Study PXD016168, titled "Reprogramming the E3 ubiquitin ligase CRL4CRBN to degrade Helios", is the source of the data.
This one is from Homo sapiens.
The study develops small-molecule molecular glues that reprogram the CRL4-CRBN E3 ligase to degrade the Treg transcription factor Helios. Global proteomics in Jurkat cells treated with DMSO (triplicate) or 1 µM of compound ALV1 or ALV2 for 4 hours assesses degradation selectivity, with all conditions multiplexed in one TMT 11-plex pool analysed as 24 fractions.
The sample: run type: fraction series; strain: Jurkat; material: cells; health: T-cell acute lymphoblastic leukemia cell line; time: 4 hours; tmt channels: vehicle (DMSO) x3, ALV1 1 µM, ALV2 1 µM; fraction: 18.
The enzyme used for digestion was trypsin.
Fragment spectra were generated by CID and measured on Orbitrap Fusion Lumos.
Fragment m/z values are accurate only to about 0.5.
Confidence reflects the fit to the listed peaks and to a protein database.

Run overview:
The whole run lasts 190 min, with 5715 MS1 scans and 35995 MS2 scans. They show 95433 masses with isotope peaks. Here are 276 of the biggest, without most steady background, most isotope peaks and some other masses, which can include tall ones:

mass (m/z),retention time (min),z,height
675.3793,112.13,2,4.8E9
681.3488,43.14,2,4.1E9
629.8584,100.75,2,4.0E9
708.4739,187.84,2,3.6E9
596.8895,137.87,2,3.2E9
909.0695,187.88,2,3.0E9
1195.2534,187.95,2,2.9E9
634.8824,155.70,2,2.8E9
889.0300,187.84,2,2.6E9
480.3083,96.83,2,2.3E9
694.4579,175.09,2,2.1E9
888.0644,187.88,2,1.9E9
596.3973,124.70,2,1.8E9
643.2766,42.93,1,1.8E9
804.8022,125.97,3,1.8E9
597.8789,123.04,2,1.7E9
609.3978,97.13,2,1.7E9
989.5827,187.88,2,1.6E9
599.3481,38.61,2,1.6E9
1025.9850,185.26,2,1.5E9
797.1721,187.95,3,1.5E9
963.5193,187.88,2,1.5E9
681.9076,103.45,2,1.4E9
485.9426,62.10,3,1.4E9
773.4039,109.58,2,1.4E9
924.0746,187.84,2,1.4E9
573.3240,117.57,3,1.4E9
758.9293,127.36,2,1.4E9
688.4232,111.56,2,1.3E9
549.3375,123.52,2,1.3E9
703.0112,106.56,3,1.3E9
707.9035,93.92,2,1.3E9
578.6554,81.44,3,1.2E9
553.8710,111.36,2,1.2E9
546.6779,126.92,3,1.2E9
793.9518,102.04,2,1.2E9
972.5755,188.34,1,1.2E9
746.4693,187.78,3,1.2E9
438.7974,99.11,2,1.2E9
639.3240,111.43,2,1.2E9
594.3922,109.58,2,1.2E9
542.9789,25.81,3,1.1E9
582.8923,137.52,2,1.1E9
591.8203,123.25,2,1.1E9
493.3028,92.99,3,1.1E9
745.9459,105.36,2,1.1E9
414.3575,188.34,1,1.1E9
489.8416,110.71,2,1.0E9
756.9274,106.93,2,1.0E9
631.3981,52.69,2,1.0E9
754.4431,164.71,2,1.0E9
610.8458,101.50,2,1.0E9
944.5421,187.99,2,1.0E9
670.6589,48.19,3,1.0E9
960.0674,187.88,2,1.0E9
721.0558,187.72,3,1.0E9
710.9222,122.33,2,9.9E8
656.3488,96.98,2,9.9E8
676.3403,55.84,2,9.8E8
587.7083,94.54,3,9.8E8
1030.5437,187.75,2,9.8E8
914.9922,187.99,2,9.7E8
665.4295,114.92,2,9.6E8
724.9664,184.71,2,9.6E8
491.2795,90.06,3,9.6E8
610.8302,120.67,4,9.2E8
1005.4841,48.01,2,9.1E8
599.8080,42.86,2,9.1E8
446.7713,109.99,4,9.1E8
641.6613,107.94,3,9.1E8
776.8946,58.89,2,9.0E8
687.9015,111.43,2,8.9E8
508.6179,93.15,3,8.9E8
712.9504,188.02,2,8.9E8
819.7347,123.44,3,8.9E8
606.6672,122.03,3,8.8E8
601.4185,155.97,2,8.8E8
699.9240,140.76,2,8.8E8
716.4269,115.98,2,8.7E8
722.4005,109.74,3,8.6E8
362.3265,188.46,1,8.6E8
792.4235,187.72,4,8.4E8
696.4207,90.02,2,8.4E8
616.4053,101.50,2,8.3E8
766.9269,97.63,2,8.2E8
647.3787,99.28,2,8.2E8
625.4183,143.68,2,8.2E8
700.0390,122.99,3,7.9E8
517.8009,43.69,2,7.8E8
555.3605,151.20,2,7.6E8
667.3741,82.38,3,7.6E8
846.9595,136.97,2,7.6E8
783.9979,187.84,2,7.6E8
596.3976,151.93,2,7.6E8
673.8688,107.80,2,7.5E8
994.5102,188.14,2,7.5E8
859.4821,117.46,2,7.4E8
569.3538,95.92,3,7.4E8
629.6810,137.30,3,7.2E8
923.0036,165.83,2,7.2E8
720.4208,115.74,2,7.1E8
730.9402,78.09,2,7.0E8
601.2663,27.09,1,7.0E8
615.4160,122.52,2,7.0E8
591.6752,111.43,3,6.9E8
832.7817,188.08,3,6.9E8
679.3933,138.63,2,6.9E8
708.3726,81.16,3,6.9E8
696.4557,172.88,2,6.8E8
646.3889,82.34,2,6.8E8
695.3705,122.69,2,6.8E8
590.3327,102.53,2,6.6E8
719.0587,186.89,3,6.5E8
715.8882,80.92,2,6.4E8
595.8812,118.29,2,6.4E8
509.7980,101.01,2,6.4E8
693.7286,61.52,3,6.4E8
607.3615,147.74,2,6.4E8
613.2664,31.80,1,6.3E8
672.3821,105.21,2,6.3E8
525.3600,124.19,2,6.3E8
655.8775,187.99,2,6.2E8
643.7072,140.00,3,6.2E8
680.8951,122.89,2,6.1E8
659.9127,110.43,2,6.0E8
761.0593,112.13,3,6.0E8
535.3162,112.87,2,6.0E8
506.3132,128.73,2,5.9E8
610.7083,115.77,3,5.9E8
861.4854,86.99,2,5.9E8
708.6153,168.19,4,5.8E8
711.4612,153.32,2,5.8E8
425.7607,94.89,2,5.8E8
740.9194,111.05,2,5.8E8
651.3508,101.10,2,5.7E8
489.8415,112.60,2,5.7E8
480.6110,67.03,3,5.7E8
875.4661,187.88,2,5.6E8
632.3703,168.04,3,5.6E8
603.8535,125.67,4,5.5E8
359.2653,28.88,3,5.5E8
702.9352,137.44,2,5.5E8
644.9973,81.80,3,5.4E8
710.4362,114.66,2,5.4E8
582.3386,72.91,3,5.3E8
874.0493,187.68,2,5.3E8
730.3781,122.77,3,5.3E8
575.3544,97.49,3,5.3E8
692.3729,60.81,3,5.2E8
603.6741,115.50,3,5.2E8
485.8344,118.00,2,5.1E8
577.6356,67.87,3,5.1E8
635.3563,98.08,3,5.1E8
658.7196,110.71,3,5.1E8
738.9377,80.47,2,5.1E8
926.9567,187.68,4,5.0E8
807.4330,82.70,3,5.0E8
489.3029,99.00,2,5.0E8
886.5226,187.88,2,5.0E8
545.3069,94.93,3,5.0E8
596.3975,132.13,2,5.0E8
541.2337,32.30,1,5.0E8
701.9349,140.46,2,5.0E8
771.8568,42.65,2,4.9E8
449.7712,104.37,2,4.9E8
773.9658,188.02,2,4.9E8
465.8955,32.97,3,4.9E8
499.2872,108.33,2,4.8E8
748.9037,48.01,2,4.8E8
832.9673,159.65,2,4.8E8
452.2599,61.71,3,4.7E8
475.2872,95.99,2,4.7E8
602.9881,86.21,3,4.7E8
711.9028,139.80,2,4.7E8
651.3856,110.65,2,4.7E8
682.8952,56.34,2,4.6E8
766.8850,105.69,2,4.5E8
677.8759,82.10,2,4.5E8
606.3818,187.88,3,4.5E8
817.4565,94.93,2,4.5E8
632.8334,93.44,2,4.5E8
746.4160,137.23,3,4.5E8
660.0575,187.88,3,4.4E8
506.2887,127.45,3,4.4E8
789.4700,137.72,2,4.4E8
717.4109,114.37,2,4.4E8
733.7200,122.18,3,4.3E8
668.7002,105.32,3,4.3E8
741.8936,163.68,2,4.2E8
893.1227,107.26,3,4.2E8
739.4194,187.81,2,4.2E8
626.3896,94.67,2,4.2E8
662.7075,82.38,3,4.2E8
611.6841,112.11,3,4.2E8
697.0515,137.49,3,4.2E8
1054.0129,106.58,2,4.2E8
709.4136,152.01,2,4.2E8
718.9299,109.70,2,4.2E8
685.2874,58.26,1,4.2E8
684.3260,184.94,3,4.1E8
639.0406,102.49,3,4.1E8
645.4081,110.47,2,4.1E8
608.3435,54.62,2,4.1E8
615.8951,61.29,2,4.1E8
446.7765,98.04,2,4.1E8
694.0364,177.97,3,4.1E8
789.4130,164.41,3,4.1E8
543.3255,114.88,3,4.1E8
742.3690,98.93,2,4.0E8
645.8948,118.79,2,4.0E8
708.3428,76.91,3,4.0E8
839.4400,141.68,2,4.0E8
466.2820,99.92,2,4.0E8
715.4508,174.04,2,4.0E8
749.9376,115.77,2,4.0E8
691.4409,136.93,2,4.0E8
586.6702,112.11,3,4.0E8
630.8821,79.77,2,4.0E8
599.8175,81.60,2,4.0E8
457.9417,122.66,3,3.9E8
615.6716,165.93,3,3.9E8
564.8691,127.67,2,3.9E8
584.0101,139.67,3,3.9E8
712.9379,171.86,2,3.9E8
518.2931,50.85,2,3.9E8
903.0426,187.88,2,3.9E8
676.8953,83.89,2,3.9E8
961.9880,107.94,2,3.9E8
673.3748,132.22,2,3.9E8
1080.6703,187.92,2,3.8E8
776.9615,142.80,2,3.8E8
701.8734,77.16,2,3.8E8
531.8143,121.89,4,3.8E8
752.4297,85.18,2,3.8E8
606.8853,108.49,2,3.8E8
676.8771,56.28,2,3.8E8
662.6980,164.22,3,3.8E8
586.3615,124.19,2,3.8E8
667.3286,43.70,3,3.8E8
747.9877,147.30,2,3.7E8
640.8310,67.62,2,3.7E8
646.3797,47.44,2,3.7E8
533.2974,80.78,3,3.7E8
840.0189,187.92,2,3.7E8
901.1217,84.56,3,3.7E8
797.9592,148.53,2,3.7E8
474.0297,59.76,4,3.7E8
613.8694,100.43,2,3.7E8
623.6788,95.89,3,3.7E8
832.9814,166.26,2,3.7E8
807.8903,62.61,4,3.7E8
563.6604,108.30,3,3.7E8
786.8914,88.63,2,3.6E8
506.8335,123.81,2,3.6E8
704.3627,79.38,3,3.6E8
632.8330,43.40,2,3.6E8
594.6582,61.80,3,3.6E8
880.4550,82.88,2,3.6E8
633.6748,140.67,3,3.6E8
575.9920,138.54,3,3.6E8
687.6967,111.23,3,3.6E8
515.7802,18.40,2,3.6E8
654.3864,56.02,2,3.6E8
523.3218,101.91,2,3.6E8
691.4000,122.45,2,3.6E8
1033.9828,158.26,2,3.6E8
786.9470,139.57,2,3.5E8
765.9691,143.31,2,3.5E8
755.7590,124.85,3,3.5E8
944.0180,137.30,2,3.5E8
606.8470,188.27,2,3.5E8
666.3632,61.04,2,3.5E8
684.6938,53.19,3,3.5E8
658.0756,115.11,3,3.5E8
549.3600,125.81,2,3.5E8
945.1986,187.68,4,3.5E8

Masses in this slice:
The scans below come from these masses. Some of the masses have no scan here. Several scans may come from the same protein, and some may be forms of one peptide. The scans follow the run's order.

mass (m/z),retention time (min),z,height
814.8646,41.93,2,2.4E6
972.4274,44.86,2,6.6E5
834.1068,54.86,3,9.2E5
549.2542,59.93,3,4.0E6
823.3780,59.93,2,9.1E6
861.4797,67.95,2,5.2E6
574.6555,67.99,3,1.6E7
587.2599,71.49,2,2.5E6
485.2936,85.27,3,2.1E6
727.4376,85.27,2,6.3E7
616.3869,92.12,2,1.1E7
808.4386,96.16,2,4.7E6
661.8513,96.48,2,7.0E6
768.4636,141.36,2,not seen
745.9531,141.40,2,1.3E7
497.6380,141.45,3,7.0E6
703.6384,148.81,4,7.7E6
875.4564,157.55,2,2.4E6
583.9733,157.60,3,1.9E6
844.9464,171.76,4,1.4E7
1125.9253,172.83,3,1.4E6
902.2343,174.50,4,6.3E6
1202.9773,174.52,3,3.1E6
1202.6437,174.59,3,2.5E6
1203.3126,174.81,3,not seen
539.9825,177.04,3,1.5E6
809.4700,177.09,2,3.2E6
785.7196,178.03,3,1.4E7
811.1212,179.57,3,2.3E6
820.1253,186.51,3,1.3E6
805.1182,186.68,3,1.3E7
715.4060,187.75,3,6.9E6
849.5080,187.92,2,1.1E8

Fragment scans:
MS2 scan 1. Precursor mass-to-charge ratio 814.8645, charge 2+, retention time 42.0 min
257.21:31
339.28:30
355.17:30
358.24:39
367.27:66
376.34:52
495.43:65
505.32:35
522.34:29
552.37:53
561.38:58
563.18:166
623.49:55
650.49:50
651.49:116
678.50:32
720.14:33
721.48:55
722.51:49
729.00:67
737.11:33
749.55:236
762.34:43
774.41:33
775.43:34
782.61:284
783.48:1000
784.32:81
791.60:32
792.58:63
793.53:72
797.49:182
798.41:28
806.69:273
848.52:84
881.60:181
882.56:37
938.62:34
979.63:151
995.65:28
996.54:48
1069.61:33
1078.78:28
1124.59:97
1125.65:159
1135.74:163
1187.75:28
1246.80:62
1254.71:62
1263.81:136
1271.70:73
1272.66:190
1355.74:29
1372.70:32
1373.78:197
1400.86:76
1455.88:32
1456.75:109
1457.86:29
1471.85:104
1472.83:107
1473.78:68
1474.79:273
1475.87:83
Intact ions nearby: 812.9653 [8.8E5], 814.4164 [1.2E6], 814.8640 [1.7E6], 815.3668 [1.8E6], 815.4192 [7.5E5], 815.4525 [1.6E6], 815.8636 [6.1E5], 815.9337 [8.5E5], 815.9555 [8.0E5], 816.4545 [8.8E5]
Interpretation: (tmt)-YEQAC(cam)NEFTTH, very strong
From: Pre-B-cell leukemia transcription factor 1 (PBX1, P40424) (or a close relative)
Peak assignments: y2 at 257.21; y3 at 358.24; y4 at 505.32; b2 at 522.34; b3 at 650.49; b4 at 721.48; b5 at 881.60; b5 13C at 882.56; y8 at 979.63; b6 at 995.65; b7 at 1124.59; b8-NH3 at 1254.71; b8 at 1271.70; b9-NH3 at 1355.74; b9 at 1372.70; b10-H2O at 1455.88; b10-NH3 at 1456.75; b10-NH3 13C at 1457.86

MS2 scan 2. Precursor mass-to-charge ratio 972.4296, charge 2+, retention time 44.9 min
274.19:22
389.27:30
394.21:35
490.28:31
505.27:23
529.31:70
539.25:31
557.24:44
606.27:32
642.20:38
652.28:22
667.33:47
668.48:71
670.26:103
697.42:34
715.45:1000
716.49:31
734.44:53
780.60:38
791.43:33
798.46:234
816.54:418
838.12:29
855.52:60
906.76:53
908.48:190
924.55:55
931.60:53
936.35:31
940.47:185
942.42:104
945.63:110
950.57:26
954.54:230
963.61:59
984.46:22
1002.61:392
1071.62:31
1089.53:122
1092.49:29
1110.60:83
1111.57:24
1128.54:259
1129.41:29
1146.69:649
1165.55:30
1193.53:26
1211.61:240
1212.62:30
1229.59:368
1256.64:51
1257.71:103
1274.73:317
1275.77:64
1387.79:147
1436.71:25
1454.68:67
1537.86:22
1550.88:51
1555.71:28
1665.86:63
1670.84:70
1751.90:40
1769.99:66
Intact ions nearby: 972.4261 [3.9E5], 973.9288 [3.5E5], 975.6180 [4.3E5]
Interpretation: MM(ox)DYLQGSGETPQTDVR, strong
From: Neutral alpha-glucosidase AB (GANAB, Q14697)
Peak assignments: y2 at 274.19; y3 at 389.27; b3 at 394.21; y4 at 490.28; a4 at 529.31; b4-H2O at 539.25; b4 at 557.24; b5-H2O at 652.28; b5 at 670.26; y6-H2O at 697.42; y6 at 715.45; y6 13C at 716.49; b6 at 798.46; y7 at 816.54; b7 at 855.52; b8-H2O at 924.55; b8 at 942.42; y8 at 945.63; precursor-H2O²⁺ at 963.61; y9 at 1002.61; y10-H2O at 1071.62; y10 at 1089.53; b10-H2O at 1110.60; b10 at 1128.54; b10 13C at 1129.41; y11 at 1146.69; b11-H2O at 1211.61; b11 at 1229.59; y12-H2O at 1256.64; y12-NH3 at 1257.71; y12 at 1274.73; y12 13C at 1275.77; y13 at 1387.79; b13-H2O at 1436.71; b13 at 1454.68; b14-H2O at 1537.86; y14 at 1550.88; b14 at 1555.71; y15 at 1665.86; b15 at 1670.84; b16-H2O at 1751.90; b16 at 1769.99

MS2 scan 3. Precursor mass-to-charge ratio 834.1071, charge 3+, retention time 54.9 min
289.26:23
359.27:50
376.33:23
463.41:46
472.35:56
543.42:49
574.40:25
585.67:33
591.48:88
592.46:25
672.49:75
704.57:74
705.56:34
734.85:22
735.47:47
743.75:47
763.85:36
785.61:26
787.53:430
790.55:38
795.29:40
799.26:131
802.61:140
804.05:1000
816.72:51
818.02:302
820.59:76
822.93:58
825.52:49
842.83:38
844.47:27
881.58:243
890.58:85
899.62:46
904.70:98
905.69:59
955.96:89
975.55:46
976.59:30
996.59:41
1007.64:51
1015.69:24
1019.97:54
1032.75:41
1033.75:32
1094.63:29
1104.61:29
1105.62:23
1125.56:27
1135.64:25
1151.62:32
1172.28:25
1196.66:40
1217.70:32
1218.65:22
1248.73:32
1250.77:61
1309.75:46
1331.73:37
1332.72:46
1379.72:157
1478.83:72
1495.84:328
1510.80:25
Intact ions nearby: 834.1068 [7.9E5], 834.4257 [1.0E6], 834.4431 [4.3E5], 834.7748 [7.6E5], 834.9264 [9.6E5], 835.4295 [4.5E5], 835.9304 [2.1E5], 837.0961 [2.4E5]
Interpretation: (tmt)-QNESATDEINHQSLIQSK(tmt), very strong
From: Serine protease FAM111B (FAM111B, Q6SJ93)
Peak assignments: y1 at 376.33; y2 at 463.41; b2 at 472.35; y3-NH3 at 574.40; y3 at 591.48; y3 13C at 592.46; y4 at 704.57; y4 13C at 705.56; b11²⁺ at 734.85; b12²⁺ at 799.26; y6 at 904.70; y6 13C at 905.69; b15²⁺ at 955.96; b7 at 975.55; b7 13C at 976.59; y7 at 1032.75; y7 13C at 1033.75; b8 at 1104.61; b8 13C at 1105.62; b9 at 1217.70; b9 13C at 1218.65; b10 at 1331.73

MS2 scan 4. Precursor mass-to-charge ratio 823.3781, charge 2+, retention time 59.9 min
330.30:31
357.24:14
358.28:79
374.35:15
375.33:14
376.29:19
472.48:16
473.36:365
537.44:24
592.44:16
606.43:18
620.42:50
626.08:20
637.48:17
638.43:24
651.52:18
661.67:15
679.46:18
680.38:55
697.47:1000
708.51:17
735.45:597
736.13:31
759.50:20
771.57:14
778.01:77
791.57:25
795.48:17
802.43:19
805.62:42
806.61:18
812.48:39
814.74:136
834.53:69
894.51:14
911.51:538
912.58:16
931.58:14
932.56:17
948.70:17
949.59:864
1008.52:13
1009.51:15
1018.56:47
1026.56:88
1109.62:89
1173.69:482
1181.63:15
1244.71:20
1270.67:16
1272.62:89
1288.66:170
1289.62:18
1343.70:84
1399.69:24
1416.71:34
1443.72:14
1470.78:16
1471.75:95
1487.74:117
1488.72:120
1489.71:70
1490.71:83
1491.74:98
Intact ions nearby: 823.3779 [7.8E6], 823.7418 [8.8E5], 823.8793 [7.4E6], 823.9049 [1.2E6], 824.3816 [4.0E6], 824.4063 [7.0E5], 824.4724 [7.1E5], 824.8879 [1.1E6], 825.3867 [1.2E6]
Interpretation: (tmt)-QDFDVDC(cam)YAQR, very strong
From: Rap guanine nucleotide exchange factor 1 (RAPGEF1, Q13905)
Peak assignments: a1 at 330.30; b1 at 358.28; y3 at 374.35; b2 at 473.36; y4 at 537.44; b3 at 620.42; y5-NH3 at 680.38; y5 at 697.47; b4 at 735.45; y6 at 812.48; precursor-H2O²⁺ at 814.74; b5 at 834.53; y7 at 911.51; y7 13C at 912.58; b6 at 949.59; y8 at 1026.56; b7 at 1109.62; y9 at 1173.69; b8 at 1272.62; y10 at 1288.66; y10 13C at 1289.62; b9 at 1343.70; b10 at 1471.75

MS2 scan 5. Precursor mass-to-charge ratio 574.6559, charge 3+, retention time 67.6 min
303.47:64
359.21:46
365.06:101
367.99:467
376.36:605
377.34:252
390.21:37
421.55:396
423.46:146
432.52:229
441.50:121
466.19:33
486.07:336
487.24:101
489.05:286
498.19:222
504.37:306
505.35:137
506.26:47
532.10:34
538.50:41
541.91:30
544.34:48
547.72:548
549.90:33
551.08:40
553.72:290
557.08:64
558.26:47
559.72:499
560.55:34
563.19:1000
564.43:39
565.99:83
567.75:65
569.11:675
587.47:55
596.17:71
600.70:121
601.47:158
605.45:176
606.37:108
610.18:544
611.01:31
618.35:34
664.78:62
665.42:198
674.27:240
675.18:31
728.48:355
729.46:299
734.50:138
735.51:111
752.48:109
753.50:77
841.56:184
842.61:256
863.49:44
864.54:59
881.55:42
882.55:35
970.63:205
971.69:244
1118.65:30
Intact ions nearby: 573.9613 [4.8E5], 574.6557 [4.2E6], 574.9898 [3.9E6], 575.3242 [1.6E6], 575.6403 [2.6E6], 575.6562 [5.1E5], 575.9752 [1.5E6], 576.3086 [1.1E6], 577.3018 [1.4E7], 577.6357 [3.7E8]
Interpretation: (tmt)-AADLQLEM(ox)TQK(tmt), very strong
From: Branched-chain-amino-acid aminotransferase, mitochondrial (BCAT2, O15382)
Peak assignments: b5²⁺ at 365.06; y1 at 376.36; b6²⁺ at 421.55; y5-H2O²⁺ at 432.52; y5²⁺ at 441.50; b7²⁺ at 486.07; y6-H2O²⁺ at 489.05; y6²⁺ at 498.19; y2 at 504.37; y2 13C at 505.35; b8²⁺ at 559.72; y3-H2O at 587.47; y3 at 605.45; b9²⁺ at 610.18; y8²⁺ at 618.35; b10²⁺ at 674.27; b5 at 728.48; y4-H2O at 734.50; y4 at 752.48; b6 at 841.56; y5-H2O at 863.49; y5-NH3 at 864.54; y5 at 881.55; b7 at 970.63

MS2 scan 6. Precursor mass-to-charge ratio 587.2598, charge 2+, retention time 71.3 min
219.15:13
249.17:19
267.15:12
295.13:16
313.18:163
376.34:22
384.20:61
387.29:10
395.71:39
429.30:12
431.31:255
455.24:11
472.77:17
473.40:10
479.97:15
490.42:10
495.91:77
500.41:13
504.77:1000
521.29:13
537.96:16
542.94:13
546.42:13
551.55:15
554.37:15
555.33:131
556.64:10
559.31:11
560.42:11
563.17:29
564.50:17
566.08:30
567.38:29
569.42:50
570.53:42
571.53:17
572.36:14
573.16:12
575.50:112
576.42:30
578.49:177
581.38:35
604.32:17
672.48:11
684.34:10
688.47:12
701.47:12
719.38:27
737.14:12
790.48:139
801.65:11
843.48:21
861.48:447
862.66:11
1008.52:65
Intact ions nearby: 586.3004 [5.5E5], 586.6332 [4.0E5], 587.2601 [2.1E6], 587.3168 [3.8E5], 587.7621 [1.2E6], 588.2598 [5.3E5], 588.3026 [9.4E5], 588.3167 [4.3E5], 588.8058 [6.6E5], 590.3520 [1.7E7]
Interpretation: (tmt)-EMNDAAM(ox)F, very strong
From: Adenylyl cyclase-associated protein 1 (CAP1, Q01518)
Peak assignments: y2 at 313.18; y3 at 384.20; precursor-H2O²⁺ at 578.49; b4 at 719.38; b5 at 790.48; b6-H2O at 843.48; b6 at 861.48; b6 13C at 862.66; b7 at 1008.52

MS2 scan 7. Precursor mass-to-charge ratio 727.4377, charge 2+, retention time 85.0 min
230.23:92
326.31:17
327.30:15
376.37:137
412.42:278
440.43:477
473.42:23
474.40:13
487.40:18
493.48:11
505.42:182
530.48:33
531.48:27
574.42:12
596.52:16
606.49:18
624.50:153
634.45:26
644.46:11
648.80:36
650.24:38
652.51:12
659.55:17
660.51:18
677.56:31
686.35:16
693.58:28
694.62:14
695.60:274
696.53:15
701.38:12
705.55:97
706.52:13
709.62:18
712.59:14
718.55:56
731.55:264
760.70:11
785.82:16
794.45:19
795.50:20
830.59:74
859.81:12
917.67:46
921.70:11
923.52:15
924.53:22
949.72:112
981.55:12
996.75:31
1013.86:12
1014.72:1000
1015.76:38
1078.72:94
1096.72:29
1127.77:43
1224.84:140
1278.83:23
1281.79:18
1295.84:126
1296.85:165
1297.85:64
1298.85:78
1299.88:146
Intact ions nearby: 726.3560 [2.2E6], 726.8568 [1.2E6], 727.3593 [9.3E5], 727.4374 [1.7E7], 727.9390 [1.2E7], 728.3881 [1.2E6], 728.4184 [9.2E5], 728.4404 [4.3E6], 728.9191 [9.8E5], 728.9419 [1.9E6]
Interpretation: (tmt)-PLPSVPEEK(tmt), very strong
From: Serine/threonine-protein kinase PAK 2 (PAK2, Q13177)
Peak assignments: y1 at 376.37; a2 at 412.42; b2 at 440.43; y2 at 505.42; b4 at 624.50; y3 at 634.45; a5 at 695.60; b5-H2O at 705.55; b5-H2O 13C at 706.52; precursor-H2O²⁺ at 718.55; y4 at 731.55; y5 at 830.59; y6 at 917.67; b7 at 949.72; y7-H2O at 996.75; y7 at 1014.72; y7 13C at 1015.76; b8 at 1078.72; y8 at 1127.77

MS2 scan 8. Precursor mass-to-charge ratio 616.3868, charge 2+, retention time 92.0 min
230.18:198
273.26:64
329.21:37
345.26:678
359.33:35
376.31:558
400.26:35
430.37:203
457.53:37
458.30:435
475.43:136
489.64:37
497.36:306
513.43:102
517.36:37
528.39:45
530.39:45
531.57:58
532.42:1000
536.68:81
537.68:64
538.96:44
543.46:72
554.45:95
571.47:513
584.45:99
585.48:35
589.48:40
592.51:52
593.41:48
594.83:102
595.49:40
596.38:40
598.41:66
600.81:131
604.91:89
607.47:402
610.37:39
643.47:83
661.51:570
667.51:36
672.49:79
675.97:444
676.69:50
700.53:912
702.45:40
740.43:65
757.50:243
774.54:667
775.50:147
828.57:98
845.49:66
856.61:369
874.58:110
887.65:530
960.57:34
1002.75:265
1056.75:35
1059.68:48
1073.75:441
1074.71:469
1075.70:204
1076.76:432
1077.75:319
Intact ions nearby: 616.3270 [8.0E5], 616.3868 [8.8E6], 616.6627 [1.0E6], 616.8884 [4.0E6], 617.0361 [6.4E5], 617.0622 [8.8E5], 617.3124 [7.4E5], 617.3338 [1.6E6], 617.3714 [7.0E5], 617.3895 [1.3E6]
Interpretation: (tmt)-DILEGVK(tmt), very strong
From: Mitochondrial mRNA pseudouridine synthase RPUSD3 (RPUSD3, Q6P087)
Peak assignments: b1 at 345.26; y1-NH3 at 359.33; y1 at 376.31; a2 at 430.37; b2 at 458.30; y2 at 475.43; y3 at 532.42; a3 at 543.46; b3-NH3 at 554.45; b3 at 571.47; precursor-H2O²⁺ at 607.47; y4-H2O at 643.47; y4 at 661.51; a4 at 672.49; b4 at 700.53; b5 at 757.50; y5 at 774.54; y5 13C at 775.50; a6 at 828.57; b6 at 856.61; y6 at 887.65

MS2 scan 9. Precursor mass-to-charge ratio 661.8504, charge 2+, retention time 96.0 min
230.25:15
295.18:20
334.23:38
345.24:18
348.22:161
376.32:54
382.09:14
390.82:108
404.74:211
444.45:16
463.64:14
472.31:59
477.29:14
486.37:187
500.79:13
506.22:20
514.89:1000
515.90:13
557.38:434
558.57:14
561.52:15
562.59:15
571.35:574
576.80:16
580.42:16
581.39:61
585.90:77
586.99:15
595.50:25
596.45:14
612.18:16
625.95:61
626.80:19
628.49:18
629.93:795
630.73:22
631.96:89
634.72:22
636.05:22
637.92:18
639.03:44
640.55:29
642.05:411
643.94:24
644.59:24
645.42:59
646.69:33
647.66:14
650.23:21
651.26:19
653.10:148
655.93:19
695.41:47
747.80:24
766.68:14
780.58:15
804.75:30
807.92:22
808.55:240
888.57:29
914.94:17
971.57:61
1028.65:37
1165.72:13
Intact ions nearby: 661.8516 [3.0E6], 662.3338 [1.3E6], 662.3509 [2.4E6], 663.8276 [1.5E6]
Interpretation: (tmt)-DVHNIYGLY, very strong
From: Neutral alpha-glucosidase AB (GANAB, Q14697)
Peak assignments: y2 at 295.18; y3-H2O at 334.23; b4²⁺ at 348.22; b5²⁺ at 404.74; b6²⁺ at 486.37; b7²⁺ at 514.89; b8²⁺ at 571.35; b3 at 581.39; precursor-H2O²⁺ at 653.10; b4 at 695.41; b5 at 808.55; b6 at 971.57; b7 at 1028.65

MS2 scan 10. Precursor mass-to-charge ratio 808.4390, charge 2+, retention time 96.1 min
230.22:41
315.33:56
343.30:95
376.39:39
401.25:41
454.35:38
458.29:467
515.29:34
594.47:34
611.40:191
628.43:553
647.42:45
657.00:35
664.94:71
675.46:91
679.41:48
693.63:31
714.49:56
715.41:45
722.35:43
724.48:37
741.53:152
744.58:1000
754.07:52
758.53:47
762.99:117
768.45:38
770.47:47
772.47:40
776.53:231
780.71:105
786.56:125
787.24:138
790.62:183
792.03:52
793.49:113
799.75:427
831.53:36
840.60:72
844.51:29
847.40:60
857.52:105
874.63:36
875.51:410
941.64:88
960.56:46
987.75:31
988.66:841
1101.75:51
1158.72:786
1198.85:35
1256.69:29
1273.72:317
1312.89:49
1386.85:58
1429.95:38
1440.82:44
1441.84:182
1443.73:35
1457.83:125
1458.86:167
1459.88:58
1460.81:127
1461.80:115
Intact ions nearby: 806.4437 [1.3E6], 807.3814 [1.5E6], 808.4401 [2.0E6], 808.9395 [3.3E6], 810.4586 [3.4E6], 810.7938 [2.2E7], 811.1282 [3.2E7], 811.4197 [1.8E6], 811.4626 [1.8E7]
Interpretation: (tmt)-IDGC(cam)TVIPLNER, very strong
From: Serine protease FAM111B (FAM111B, Q6SJ93)
Peak assignments: a1 at 315.33; b1 at 343.30; y3-NH3 at 401.25; b2 at 458.29; b3 at 515.29; y5-NH3 at 611.40; y5 at 628.43; a4 at 647.42; b4 at 675.46; y6-NH3 at 724.48; y6 at 741.53; b5-H2O at 758.53; b5 at 776.53; precursor-H2O²⁺ at 799.75; y7 at 840.60; b6-H2O at 857.52; b6 at 875.51; y8 at 941.64; a7 at 960.56; b7 at 988.66; y9 at 1101.75; y10 at 1158.72; b9 at 1198.85; y11-NH3 at 1256.69; y11 at 1273.72; b10 at 1312.89; b11 at 1441.84

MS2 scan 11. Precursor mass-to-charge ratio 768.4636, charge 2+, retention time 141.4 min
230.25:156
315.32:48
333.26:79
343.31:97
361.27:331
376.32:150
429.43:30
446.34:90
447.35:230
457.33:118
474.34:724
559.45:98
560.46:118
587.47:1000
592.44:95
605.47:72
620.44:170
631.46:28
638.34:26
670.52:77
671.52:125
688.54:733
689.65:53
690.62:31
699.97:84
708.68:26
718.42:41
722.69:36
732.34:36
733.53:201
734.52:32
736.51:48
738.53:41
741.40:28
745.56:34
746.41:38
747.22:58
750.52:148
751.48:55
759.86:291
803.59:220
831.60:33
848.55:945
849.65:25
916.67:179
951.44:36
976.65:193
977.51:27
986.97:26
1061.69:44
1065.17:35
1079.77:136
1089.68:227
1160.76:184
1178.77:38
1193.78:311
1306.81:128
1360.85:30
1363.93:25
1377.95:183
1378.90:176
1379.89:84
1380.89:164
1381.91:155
Interpretation: (tmt)-LNYLDQIAK(tmt), very strong
From: Lysine-specific demethylase 5C (KDM5C, P41229) (or a close relative)
Peak assignments: a1 at 315.32; b1 at 343.31; y1 at 376.32; y2 at 447.35; b2 at 457.33; y3 at 560.46; a3 at 592.44; b3 at 620.44; y4-H2O at 670.52; y4-NH3 at 671.52; y4 at 688.54; y4 13C at 689.65; b4 at 733.53; b4 13C at 734.52; precursor-H2O²⁺ at 759.86; y5 at 803.59; b5-NH3 at 831.60; b5 at 848.55; b5 13C at 849.65; y6 at 916.67; b6 at 976.65; b6 13C at 977.51; y7 at 1079.77; b7 at 1089.68; b8 at 1160.76; y8 at 1193.78

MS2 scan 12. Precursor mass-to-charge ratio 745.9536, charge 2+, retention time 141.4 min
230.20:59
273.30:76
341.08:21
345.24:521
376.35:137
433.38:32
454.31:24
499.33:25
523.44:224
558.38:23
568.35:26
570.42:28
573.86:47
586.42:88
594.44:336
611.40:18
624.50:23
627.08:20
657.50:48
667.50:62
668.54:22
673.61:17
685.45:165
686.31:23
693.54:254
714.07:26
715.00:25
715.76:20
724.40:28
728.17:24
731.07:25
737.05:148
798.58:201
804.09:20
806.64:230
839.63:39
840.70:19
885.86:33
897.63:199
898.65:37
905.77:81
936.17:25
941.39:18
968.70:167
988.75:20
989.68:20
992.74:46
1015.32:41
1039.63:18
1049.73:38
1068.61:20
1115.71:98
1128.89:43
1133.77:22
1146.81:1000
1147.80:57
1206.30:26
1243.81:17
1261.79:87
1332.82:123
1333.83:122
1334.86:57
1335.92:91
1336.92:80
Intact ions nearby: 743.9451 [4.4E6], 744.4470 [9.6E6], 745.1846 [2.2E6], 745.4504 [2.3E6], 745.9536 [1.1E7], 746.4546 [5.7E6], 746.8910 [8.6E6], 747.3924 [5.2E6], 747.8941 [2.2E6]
Interpretation: (tmt)-DPGSVIVAFK(tmt), very strong
From: Lysine-specific demethylase 5C (KDM5C, P41229) (or a close relative)
Peak assignments: b1 at 345.24; y1 at 376.35; b3 at 499.33; y2 at 523.44; a4 at 558.38; b4-H2O at 568.35; y9²⁺ at 573.86; b4 at 586.42; y3 at 594.44; a5 at 657.50; b5-H2O at 667.50; b5-H2O 13C at 668.54; b5 at 685.45; b5 13C at 686.31; y4 at 693.54; precursor-H2O²⁺ at 737.05; b6 at 798.58; y5 at 806.64; b7 at 897.63; b7 13C at 898.65; y6 at 905.77; b8 at 968.70; y7 at 992.74; y8 at 1049.73; b9 at 1115.71; y9-H2O at 1128.89; y9 at 1146.81; y9 13C at 1147.80

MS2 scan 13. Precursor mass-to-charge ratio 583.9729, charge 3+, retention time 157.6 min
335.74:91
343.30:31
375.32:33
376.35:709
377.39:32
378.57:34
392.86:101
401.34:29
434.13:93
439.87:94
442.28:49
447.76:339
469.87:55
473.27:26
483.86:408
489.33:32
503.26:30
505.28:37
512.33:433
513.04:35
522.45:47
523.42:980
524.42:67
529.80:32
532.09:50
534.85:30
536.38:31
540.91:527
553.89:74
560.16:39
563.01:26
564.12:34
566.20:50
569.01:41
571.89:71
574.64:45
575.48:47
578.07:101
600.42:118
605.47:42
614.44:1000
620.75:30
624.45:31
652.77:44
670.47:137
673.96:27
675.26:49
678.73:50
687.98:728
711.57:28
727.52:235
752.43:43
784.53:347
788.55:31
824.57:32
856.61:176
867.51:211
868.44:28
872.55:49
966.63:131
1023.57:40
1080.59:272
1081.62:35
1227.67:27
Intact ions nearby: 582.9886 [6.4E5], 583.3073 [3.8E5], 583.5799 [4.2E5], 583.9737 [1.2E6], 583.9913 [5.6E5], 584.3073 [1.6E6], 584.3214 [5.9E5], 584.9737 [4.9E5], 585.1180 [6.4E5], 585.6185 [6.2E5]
Interpretation: (tmt)-SFC(cam)GADVGGFFK(tmt), very strong
From: Neutral alpha-glucosidase AB (GANAB, Q14697)
Peak assignments: y3²⁺ at 335.74; y1 at 376.35; y1 13C at 377.39; y5²⁺ at 392.86; b6²⁺ or y6-NH3²⁺ at 434.13; y6²⁺ at 442.28; b7²⁺ at 483.86; b8²⁺ at 512.33; y2 at 523.42; y2 13C at 524.42; b9²⁺ at 540.91; y9²⁺ at 564.12; precursor-H2O³⁺ at 578.07; b10²⁺ at 614.44; b3 at 624.45; y3 at 670.47; b11²⁺ at 687.98; y4 at 727.52; b5 at 752.43; y5 at 784.53; b6 at 867.51; b6 13C at 868.44; b7 at 966.63; b8 at 1023.57; b9 at 1080.59; b9 13C at 1081.62; b10 at 1227.67

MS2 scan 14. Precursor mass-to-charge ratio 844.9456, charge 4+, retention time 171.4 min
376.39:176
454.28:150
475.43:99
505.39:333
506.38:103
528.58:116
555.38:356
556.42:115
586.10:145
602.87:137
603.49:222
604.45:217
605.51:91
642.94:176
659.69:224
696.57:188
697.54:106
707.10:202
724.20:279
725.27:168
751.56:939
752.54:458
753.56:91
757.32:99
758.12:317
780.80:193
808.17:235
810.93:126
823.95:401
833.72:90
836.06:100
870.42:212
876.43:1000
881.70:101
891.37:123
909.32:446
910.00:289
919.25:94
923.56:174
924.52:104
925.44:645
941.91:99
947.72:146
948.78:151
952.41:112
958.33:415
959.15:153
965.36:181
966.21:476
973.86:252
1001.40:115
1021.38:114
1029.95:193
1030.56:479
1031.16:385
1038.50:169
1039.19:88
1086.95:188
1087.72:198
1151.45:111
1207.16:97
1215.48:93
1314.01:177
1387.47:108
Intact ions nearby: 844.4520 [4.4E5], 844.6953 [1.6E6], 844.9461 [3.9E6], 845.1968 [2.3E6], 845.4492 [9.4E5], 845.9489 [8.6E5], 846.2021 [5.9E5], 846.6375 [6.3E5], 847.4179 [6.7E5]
Interpretation: (tmt)-EPVPVPVQEIEIDSTTELDGHQEVEK(tmt) selected as M+1, moderate; else (tmt)-EPVPVPVQEIEIDSTTELDGHQ(deam)EVEK(tmt), very weak
From: NudC domain-containing protein 3 (NUDCD3, Q8IVD9)
Peak assignments (first sequence): y1 at 376.39; y2 at 505.39; y2 13C at 506.38; y7²⁺ at 528.58; b3 at 555.38; b3 13C at 556.42; y8²⁺ at 586.10; y10²⁺ at 707.10; b5 at 751.56; b5 13C at 752.54; y12²⁺ at 808.17; b14²⁺ at 881.70; y14²⁺ at 909.32; b7 at 947.72; y16²⁺ at 1029.95; y17²⁺ at 1086.95; y18²⁺ at 1151.45; y19²⁺ at 1215.48

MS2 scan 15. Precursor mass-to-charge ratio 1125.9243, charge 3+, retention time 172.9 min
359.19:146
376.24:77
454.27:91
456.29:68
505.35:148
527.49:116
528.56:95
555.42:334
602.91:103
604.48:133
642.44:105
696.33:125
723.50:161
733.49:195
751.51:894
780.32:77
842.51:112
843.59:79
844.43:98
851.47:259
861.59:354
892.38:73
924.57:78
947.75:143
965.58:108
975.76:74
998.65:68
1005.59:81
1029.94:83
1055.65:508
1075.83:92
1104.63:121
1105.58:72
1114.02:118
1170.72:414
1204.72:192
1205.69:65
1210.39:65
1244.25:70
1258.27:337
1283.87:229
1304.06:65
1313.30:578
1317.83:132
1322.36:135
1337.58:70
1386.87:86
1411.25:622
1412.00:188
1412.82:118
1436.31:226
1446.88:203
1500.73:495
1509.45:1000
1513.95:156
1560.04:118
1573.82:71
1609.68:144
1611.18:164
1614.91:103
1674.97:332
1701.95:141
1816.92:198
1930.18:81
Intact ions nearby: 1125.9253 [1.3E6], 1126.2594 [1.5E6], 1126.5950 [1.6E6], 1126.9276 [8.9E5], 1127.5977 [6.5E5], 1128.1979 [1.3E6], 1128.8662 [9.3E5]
Interpretation: (tmt)-EPVPVPVQEIEIDSTTELDGHQEVEK(tmt), very strong
From: NudC domain-containing protein 3 (NUDCD3, Q8IVD9)
Peak assignments: b1 at 359.19; y1 at 376.24; b2 at 456.29; y2 at 505.35; a3 at 527.49; b3 at 555.42; b9²⁺ at 602.91; y3 at 604.48; y9²⁺ at 642.44; a5 at 723.50; y4 at 733.49; b5 at 751.51; y13-H2O²⁺ at 842.51; y5-NH3 at 844.43; y13²⁺ at 851.47; y5 at 861.59; b7 at 947.75; y15²⁺ at 965.58; y6 at 998.65; y16²⁺ at 1029.94; y7 at 1055.65; b8 at 1075.83; y8 at 1170.72; b9 at 1204.72; b9 13C at 1205.69; b21²⁺ at 1258.27; y9 at 1283.87; y21²⁺ at 1313.30; b10 at 1317.83; b22²⁺ at 1322.36; b23²⁺ at 1386.87; y23²⁺ at 1411.25; y10 at 1412.82; b24²⁺ at 1436.31; b11 at 1446.88; b25²⁺ at 1500.73; y25²⁺ at 1509.45; y11 at 1513.95; b12 at 1560.04; y12 at 1614.91; b13 at 1674.97; y13 at 1701.95; y14 at 1816.92

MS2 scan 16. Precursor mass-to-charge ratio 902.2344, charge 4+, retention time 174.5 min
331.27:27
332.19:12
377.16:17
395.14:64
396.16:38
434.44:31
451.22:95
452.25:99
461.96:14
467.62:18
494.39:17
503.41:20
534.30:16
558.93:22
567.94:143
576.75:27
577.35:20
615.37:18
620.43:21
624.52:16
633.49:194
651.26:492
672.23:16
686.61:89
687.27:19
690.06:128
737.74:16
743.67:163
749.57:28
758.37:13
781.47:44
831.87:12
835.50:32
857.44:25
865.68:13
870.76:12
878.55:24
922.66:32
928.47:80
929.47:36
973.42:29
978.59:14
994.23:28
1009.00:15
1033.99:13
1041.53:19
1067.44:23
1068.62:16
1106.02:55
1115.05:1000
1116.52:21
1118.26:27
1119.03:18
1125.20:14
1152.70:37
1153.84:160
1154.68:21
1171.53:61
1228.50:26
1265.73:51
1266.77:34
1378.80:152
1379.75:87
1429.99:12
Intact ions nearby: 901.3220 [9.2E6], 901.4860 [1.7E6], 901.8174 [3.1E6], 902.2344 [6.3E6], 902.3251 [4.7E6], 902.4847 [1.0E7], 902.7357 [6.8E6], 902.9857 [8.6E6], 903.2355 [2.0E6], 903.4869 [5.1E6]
Interpretation: (tmt)-TTGMSQSTELLPDATDEEVAPPK(tmt)PPLPGIR, very strong
From: Rap guanine nucleotide exchange factor 1 (RAPGEF1, Q13905)
Peak assignments: b1 at 331.27; b4 at 620.43; b10²⁺ at 633.49; y10²⁺ at 651.26; y11²⁺ at 686.61; b11²⁺ at 690.06; y19³⁺ at 743.67; y7 at 749.57; b6 at 835.50; y16²⁺ at 973.42; y19²⁺ at 1115.05; b19²⁺ at 1118.26; b9 at 1152.70; b20²⁺ at 1153.84; y20²⁺ at 1171.53; b10 at 1265.73; b10 13C at 1266.77; b11 at 1378.80; b11 13C at 1379.75

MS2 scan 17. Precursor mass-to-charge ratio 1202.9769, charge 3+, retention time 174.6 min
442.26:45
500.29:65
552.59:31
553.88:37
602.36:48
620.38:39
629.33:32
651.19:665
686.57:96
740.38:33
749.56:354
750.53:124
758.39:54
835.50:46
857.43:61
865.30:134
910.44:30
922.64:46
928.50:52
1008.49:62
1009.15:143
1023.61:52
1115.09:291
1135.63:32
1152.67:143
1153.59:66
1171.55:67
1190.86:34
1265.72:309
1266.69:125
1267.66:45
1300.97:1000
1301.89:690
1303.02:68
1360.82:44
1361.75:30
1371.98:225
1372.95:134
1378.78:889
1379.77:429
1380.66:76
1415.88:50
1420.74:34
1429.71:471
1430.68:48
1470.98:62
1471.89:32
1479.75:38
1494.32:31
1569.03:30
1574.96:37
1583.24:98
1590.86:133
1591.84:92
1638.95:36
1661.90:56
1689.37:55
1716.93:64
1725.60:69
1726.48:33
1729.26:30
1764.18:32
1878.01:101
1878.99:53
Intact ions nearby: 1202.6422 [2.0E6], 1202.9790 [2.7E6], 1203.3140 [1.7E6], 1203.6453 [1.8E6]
Interpretation: (tmt)-TTGMSQSTELLPDATDEEVAPPK(tmt)PPLPGIR selected as M+1, very strong
From: Rap guanine nucleotide exchange factor 1 (RAPGEF1, Q13905)
Peak assignments: y4 at 442.26; y8²⁺ at 553.88; b4-H2O at 602.36; b4 at 620.38; y10²⁺ at 651.19; y11²⁺ at 686.57; y7 at 749.56; y7 13C at 750.53; b6 at 835.50; y14²⁺ at 865.30; b8 at 1023.61; y19²⁺ at 1115.09; b9-NH3 at 1135.63; b9 at 1152.67; b10 at 1265.72; b10 13C at 1266.69; y10 at 1300.97; y10 13C at 1301.89; b11-H2O at 1360.82; y11 at 1371.98; y11 13C at 1372.95; b11 at 1378.78; b11 13C at 1379.77; b23²⁺ at 1429.71; y12 at 1470.98; y12 13C at 1471.89; b26²⁺ at 1583.24; b13 at 1590.86; b13 13C at 1591.84; b14 at 1661.90; y14 at 1729.26; b16 at 1878.01; b16 13C at 1878.99

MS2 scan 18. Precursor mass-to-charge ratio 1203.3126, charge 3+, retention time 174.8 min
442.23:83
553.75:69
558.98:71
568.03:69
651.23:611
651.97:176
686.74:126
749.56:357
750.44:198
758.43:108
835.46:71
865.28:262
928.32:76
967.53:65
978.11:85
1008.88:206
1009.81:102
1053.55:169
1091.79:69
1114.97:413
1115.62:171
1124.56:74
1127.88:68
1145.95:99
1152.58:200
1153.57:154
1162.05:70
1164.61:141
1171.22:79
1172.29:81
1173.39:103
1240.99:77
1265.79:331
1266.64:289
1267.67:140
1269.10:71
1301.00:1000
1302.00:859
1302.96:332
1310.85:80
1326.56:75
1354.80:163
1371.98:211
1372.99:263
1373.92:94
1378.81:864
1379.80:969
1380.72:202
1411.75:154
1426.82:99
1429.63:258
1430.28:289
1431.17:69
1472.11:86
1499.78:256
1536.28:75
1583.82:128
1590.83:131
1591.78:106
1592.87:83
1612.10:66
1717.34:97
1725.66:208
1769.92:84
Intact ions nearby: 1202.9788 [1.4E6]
Interpretation: (tmt)-TTGMSQSTELLPDATDEEVAPPK(tmt)PPLPGIR selected as M+2, strong
From: Rap guanine nucleotide exchange factor 1 (RAPGEF1, Q13905)
Peak assignments: y4 at 442.23; y10²⁺ at 651.23; y11²⁺ at 686.74; y7 at 749.56; y7 13C at 750.44; b6 at 835.46; y14²⁺ at 865.28; y25³⁺ at 967.53; y17²⁺ at 1008.88; y19²⁺ at 1114.97; a9 at 1124.56; b9 at 1152.58; b9 13C at 1153.57; y20²⁺ at 1171.22; b10 at 1265.79; b10 13C at 1266.64; y10 at 1301.00; y10 13C at 1302.00; y11 at 1371.98; b11 at 1378.81; b23²⁺ at 1429.63; b13 at 1590.83; b13 13C at 1591.78

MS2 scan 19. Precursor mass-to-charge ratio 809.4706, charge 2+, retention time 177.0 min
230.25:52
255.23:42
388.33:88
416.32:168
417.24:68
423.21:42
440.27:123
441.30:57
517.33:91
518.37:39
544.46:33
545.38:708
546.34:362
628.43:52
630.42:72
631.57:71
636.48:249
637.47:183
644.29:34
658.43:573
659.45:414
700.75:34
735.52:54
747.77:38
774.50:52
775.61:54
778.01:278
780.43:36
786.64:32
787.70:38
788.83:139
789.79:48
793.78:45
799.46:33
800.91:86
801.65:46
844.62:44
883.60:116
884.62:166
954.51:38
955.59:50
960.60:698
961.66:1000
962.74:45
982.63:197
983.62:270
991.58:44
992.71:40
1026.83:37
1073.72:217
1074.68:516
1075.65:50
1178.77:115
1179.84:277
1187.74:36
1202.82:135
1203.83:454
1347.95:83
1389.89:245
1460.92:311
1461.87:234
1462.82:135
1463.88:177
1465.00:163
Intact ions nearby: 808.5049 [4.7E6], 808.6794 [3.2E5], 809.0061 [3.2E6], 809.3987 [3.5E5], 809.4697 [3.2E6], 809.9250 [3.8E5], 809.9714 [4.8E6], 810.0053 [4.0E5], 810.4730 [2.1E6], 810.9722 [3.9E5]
Interpretation: (tmt)-WELPQVPVPAPR, very strong
From: Rho GTPase-activating protein 27 (ARHGAP27, Q6ZUM4)
Peak assignments: y2-NH3 at 255.23; a1 at 388.33; b1 at 416.32; y4-NH3 at 423.21; y4 at 440.27; a2 at 517.33; b2 at 545.38; a3 at 630.42; y6 at 636.48; b3 at 658.43; y7 at 735.52; b5 at 883.60; y9 at 960.60; b6 at 982.63; y10 at 1073.72; b8 at 1178.77; y11 at 1202.82

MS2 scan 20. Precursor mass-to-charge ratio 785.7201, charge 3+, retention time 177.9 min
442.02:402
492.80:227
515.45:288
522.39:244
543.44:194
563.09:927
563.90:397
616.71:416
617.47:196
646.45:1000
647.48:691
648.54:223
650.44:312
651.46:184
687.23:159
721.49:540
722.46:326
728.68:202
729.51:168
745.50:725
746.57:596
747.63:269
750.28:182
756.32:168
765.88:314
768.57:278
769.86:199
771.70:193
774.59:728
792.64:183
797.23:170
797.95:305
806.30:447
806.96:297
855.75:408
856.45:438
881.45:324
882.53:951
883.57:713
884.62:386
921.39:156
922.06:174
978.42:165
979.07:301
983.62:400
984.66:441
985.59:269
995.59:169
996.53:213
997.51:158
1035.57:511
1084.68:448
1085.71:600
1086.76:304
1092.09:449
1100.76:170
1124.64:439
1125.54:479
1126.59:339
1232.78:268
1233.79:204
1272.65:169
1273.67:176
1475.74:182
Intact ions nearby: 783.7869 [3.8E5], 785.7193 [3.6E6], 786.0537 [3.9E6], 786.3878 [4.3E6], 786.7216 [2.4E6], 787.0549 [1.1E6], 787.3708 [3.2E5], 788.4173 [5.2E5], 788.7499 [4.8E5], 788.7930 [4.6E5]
Relative to scan 1, the neutral mass is about 726.42 Da heavier. Recurring here: that scan's b2, b3, b4, b5, b6 and b7. Moved by the same mass: scan 1's y2 to 983.62 (y8 here), y3 to 1084.68 (y9 here).
Interpretation: (tmt)-YEQAC(cam)NEFTTHVMNLLR, very strong
From: Pre-B-cell leukemia transcription factor 1 (PBX1, P40424) (or a close relative)
Peak assignments: y7²⁺ at 442.02; y4 at 515.45; b2 at 522.39; y10²⁺ at 616.71; y5 at 646.45; b3 at 650.44; b9²⁺ at 687.23; b4 at 721.49; b4 13C at 722.46; y6 at 745.50; b11²⁺ at 806.30; b12²⁺ at 855.75; b5 at 881.45; y7 at 882.53; b13²⁺ at 921.39; b14²⁺ or b6-NH3 at 978.42; y8 at 983.62; b6 at 995.59; y9 at 1084.68; b7 at 1124.64

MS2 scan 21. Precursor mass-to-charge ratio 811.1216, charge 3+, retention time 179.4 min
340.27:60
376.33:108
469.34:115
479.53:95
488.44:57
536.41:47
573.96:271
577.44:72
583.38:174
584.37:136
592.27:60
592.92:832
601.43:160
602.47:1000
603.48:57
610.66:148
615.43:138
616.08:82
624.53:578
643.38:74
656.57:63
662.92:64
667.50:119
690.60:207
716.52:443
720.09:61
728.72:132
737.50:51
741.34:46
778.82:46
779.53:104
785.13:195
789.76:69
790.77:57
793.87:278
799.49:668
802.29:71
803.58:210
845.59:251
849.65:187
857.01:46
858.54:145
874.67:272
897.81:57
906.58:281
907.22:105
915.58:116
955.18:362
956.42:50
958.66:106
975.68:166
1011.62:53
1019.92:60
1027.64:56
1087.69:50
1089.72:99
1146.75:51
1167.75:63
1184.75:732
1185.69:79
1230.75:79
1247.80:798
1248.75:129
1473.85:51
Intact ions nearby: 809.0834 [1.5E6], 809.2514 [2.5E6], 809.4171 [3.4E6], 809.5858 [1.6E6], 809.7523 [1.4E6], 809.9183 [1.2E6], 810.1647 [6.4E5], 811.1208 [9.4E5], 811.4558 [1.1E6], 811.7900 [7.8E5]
Interpretation: (tmt)-ALYLIATNGTPELQ(deam)NPEK(tmt), very strong
From: Serine/threonine-protein kinase PAK 2 (PAK2, Q13177) (or a close relative)
Peak assignments: y1 at 376.33; b9²⁺ at 573.96; b3 at 577.44; y8²⁺ at 592.92; y3 at 602.47; y3 13C at 603.48; b10-H2O²⁺ at 615.43; b10²⁺ at 624.53; y9²⁺ at 643.38; y10-H2O²⁺ at 662.92; b4 at 690.60; y4 at 716.52; y11-H2O²⁺ at 720.09; b12-H2O²⁺ or y11²⁺ at 728.72; b12²⁺ at 737.50; y12²⁺ at 779.53; b13-H2O²⁺ at 785.13; b13²⁺ at 793.87; b5 at 803.58; y5 at 845.59; b14-H2O²⁺ at 849.65; b14²⁺ at 858.54; b6 at 874.67; b15-H2O²⁺ at 906.58; b15²⁺ at 915.58; b16-H2O²⁺ at 955.18; y6 at 958.66; b7 at 975.68; y7 at 1087.69; b8 at 1089.72; b9 at 1146.75; y8-NH3 at 1167.75; y8 at 1184.75; y8 13C at 1185.69; b10-NH3 at 1230.75; b10 at 1247.80; b10 13C at 1248.75; b12 at 1473.85

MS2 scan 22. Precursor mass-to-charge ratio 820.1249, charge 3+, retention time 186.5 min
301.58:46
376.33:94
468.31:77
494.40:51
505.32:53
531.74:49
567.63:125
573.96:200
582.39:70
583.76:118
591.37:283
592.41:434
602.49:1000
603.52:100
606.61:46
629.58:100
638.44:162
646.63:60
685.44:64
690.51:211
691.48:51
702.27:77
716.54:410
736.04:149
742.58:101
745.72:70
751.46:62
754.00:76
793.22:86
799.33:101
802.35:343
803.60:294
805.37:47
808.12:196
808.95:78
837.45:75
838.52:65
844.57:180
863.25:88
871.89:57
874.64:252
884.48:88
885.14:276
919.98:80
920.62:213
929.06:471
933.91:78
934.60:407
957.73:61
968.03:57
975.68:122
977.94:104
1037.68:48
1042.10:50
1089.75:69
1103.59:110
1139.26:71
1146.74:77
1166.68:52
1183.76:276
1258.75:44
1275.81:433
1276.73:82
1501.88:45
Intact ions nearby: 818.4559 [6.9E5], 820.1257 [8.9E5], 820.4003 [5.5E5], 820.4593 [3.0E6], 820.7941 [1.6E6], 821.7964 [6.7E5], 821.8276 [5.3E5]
Against scan 21, the neutral mass is about 27.01 Da heavier. Shared peaks include scan 21's b6, b7, b8, b9, b9²⁺, y1, y3 and y4. Shifted by that mass, divided by the ion's charge: scan 21's b10²⁺ to 638.44, b12²⁺ to 751.46, b15²⁺ to 929.06, y12²⁺ to 793.22.
Interpretation: (tmt)-ALYLIATNGT(fo)PELQNPEK(tmt), strong
From: Serine/threonine-protein kinase PAK 2 (PAK2, Q13177) (or a close relative)
Peak assignments: y1 at 376.33; y2 at 505.32; b9²⁺ at 573.96; y8²⁺ at 592.41; y3 at 602.49; y3 13C at 603.52; b10-H2O²⁺ at 629.58; b10²⁺ at 638.44; y10²⁺ at 685.44; b4 at 690.51; b4 13C at 691.48; y4 at 716.54; y11²⁺ or b12-H2O²⁺ at 742.58; b12²⁺ at 751.46; y12²⁺ at 793.22; b5 at 803.60; b13²⁺ at 808.12; y5 at 844.57; b14-H2O²⁺ at 863.25; b6 at 874.64; y14²⁺ at 885.14; b15-H2O²⁺ at 919.98; b15²⁺ at 929.06; b7 at 975.68; b16²⁺ at 977.94; b17²⁺ at 1042.10; b8 at 1089.75; b9 at 1146.74; y8-NH3 at 1166.68; y8 at 1183.76; b10-NH3 at 1258.75; b10 at 1275.81; b10 13C at 1276.73; b12 at 1501.88

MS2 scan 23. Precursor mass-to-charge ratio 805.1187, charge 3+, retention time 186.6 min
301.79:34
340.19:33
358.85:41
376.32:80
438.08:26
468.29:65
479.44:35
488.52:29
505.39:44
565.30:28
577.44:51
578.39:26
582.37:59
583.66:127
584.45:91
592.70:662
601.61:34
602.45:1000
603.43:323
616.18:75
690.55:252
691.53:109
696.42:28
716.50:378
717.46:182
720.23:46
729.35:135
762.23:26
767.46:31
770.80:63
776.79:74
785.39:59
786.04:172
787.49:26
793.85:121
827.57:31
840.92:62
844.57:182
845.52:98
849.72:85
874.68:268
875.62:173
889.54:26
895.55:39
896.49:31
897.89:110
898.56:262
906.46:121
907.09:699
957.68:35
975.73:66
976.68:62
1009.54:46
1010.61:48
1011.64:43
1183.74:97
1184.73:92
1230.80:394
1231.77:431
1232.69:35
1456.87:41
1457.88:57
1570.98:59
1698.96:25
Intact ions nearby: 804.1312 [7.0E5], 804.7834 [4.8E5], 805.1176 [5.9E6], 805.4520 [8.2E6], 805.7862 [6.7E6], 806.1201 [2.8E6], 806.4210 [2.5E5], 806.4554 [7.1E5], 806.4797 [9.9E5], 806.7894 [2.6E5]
Compared with scan 21, this peptide measures about 18.01 Da lighter. Shared peaks include scan 21's b3, b4, b6, b7, y1, y3, y4 and y8²⁺. Moved by the same mass, divided by the ion's charge: scan 21's b14²⁺ to 849.72, b15²⁺ to 906.46.
Interpretation: (tmt)-ALYLIATN(-nh3)GTPELQNPEK(tmt), moderate
From: Serine/threonine-protein kinase PAK 2 (PAK2, Q13177) (or a close relative), if the peptide is right
Peak assignments: y3²⁺ at 301.79; y4²⁺ at 358.85; y1 at 376.32; y6²⁺ at 479.44; y2 at 505.39; b3 at 577.44; b3 13C at 578.39; y8²⁺ at 592.70; y3 at 602.45; y3 13C at 603.43; b10²⁺ at 616.18; b4 at 690.55; b4 13C at 691.53; y4 at 716.50; y4 13C at 717.46; b12²⁺ at 729.35; y5-NH3 at 827.57; y5 at 844.57; y5 13C at 845.52; b14²⁺ at 849.72; b6 at 874.68; b6 13C at 875.62; b15²⁺ at 906.46; b7 at 975.73; b17-H2O²⁺ at 1010.61; y8 at 1183.74; b10 at 1230.80; b12 at 1456.87

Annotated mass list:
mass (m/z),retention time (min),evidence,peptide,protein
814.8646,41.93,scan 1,(tmt)-YEQAC(cam)NEFTTH,PBX1 (or a close relative)
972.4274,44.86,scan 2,MM(ox)DYLQGSGETPQTDVR,GANAB
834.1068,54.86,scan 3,(tmt)-QNESATDEINHQSLIQSK(tmt),FAM111B
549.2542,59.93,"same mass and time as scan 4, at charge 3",(tmt)-QDFDVDC(cam)YAQR,RAPGEF1
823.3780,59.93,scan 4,(tmt)-QDFDVDC(cam)YAQR,RAPGEF1
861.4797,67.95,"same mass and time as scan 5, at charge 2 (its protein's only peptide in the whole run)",(tmt)-AADLQLEM(ox)TQK(tmt),BCAT2 (rests on one peptide)
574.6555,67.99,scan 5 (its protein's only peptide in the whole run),(tmt)-AADLQLEM(ox)TQK(tmt),BCAT2 (rests on one peptide)
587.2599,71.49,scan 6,(tmt)-EMNDAAM(ox)F,CAP1
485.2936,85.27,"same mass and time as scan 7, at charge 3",(tmt)-PLPSVPEEK(tmt),PAK2
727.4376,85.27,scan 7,(tmt)-PLPSVPEEK(tmt),PAK2
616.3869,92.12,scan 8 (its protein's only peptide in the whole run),(tmt)-DILEGVK(tmt),RPUSD3 (rests on one peptide)
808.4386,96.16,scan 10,(tmt)-IDGC(cam)TVIPLNER,FAM111B
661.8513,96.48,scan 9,(tmt)-DVHNIYGLY,GANAB
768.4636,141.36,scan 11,(tmt)-LNYLDQIAK(tmt),KDM5C (or a close relative)
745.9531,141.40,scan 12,(tmt)-DPGSVIVAFK(tmt),KDM5C (or a close relative)
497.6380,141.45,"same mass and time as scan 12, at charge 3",(tmt)-DPGSVIVAFK(tmt),KDM5C (or a close relative)
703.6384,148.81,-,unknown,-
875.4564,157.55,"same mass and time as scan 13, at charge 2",(tmt)-SFC(cam)GADVGGFFK(tmt),GANAB
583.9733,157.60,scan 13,(tmt)-SFC(cam)GADVGGFFK(tmt),GANAB
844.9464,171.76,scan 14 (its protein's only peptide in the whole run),(tmt)-EPVPVPVQEIEIDSTTELDGHQEVEK(tmt) selected as M+1 (uncertain),NUDCD3 (rests on one peptide)
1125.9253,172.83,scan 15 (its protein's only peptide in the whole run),(tmt)-EPVPVPVQEIEIDSTTELDGHQEVEK(tmt),NUDCD3 (rests on one peptide)
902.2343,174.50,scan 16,(tmt)-TTGMSQSTELLPDATDEEVAPPK(tmt)PPLPGIR,RAPGEF1
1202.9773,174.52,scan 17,(tmt)-TTGMSQSTELLPDATDEEVAPPK(tmt)PPLPGIR selected as M+1,RAPGEF1
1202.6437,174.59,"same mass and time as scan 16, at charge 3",(tmt)-TTGMSQSTELLPDATDEEVAPPK(tmt)PPLPGIR,RAPGEF1
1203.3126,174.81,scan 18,(tmt)-TTGMSQSTELLPDATDEEVAPPK(tmt)PPLPGIR selected as M+2,RAPGEF1
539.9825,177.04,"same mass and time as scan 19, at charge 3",(tmt)-WELPQVPVPAPR,ARHGAP27
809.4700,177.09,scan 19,(tmt)-WELPQVPVPAPR,ARHGAP27
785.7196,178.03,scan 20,(tmt)-YEQAC(cam)NEFTTHVMNLLR,PBX1 (or a close relative)
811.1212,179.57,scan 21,(tmt)-ALYLIATNGTPELQ(deam)NPEK(tmt),PAK2 (or a close relative)
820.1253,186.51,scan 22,(tmt)-ALYLIATNGT(fo)PELQNPEK(tmt),PAK2 (or a close relative)
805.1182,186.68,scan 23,(tmt)-ALYLIATN(-nh3)GTPELQNPEK(tmt) (uncertain),"PAK2 (or a close relative), if the peptide is right"
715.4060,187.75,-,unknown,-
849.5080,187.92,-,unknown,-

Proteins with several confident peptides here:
- Scans 1 and 20: 2 peptides of Pre-B-cell leukemia transcription factor 1 (PBX1, P40424). These scans cover residues 168-184 of its 430 residues. Each could also come from a close relative.
- Scans 2, 9 and 13: 3 peptides of Neutral alpha-glucosidase AB (GANAB, Q14697). These scans cover residues 338-354, 570-578 and 642-653 of its 944 residues.
- Scans 3 and 10: 2 peptides of Serine protease FAM111B (FAM111B, Q6SJ93). These scans cover residues 285-302 and 587-598 of its 734 residues.
- Scans 4, 16, 17 and 18: 2 peptides of Rap guanine nucleotide exchange factor 1 (RAPGEF1, Q13905). These scans cover residues 247-276 and 322-332 of its 1077 residues.
- Scans 7, 21 and 22: 2 peptides of Serine/threonine-protein kinase PAK 2 (PAK2, Q13177). These scans cover residues 39-47 and 451-468 of its 524 residues. 1 of the peptides could also come from a close relative. Scan 23 may belong here too.
- Scans 11 and 12: 2 peptides of Lysine-specific demethylase 5C (KDM5C, P41229). These scans cover residues 83-91 and 1142-1151 of its 1560 residues. Each could also come from a close relative.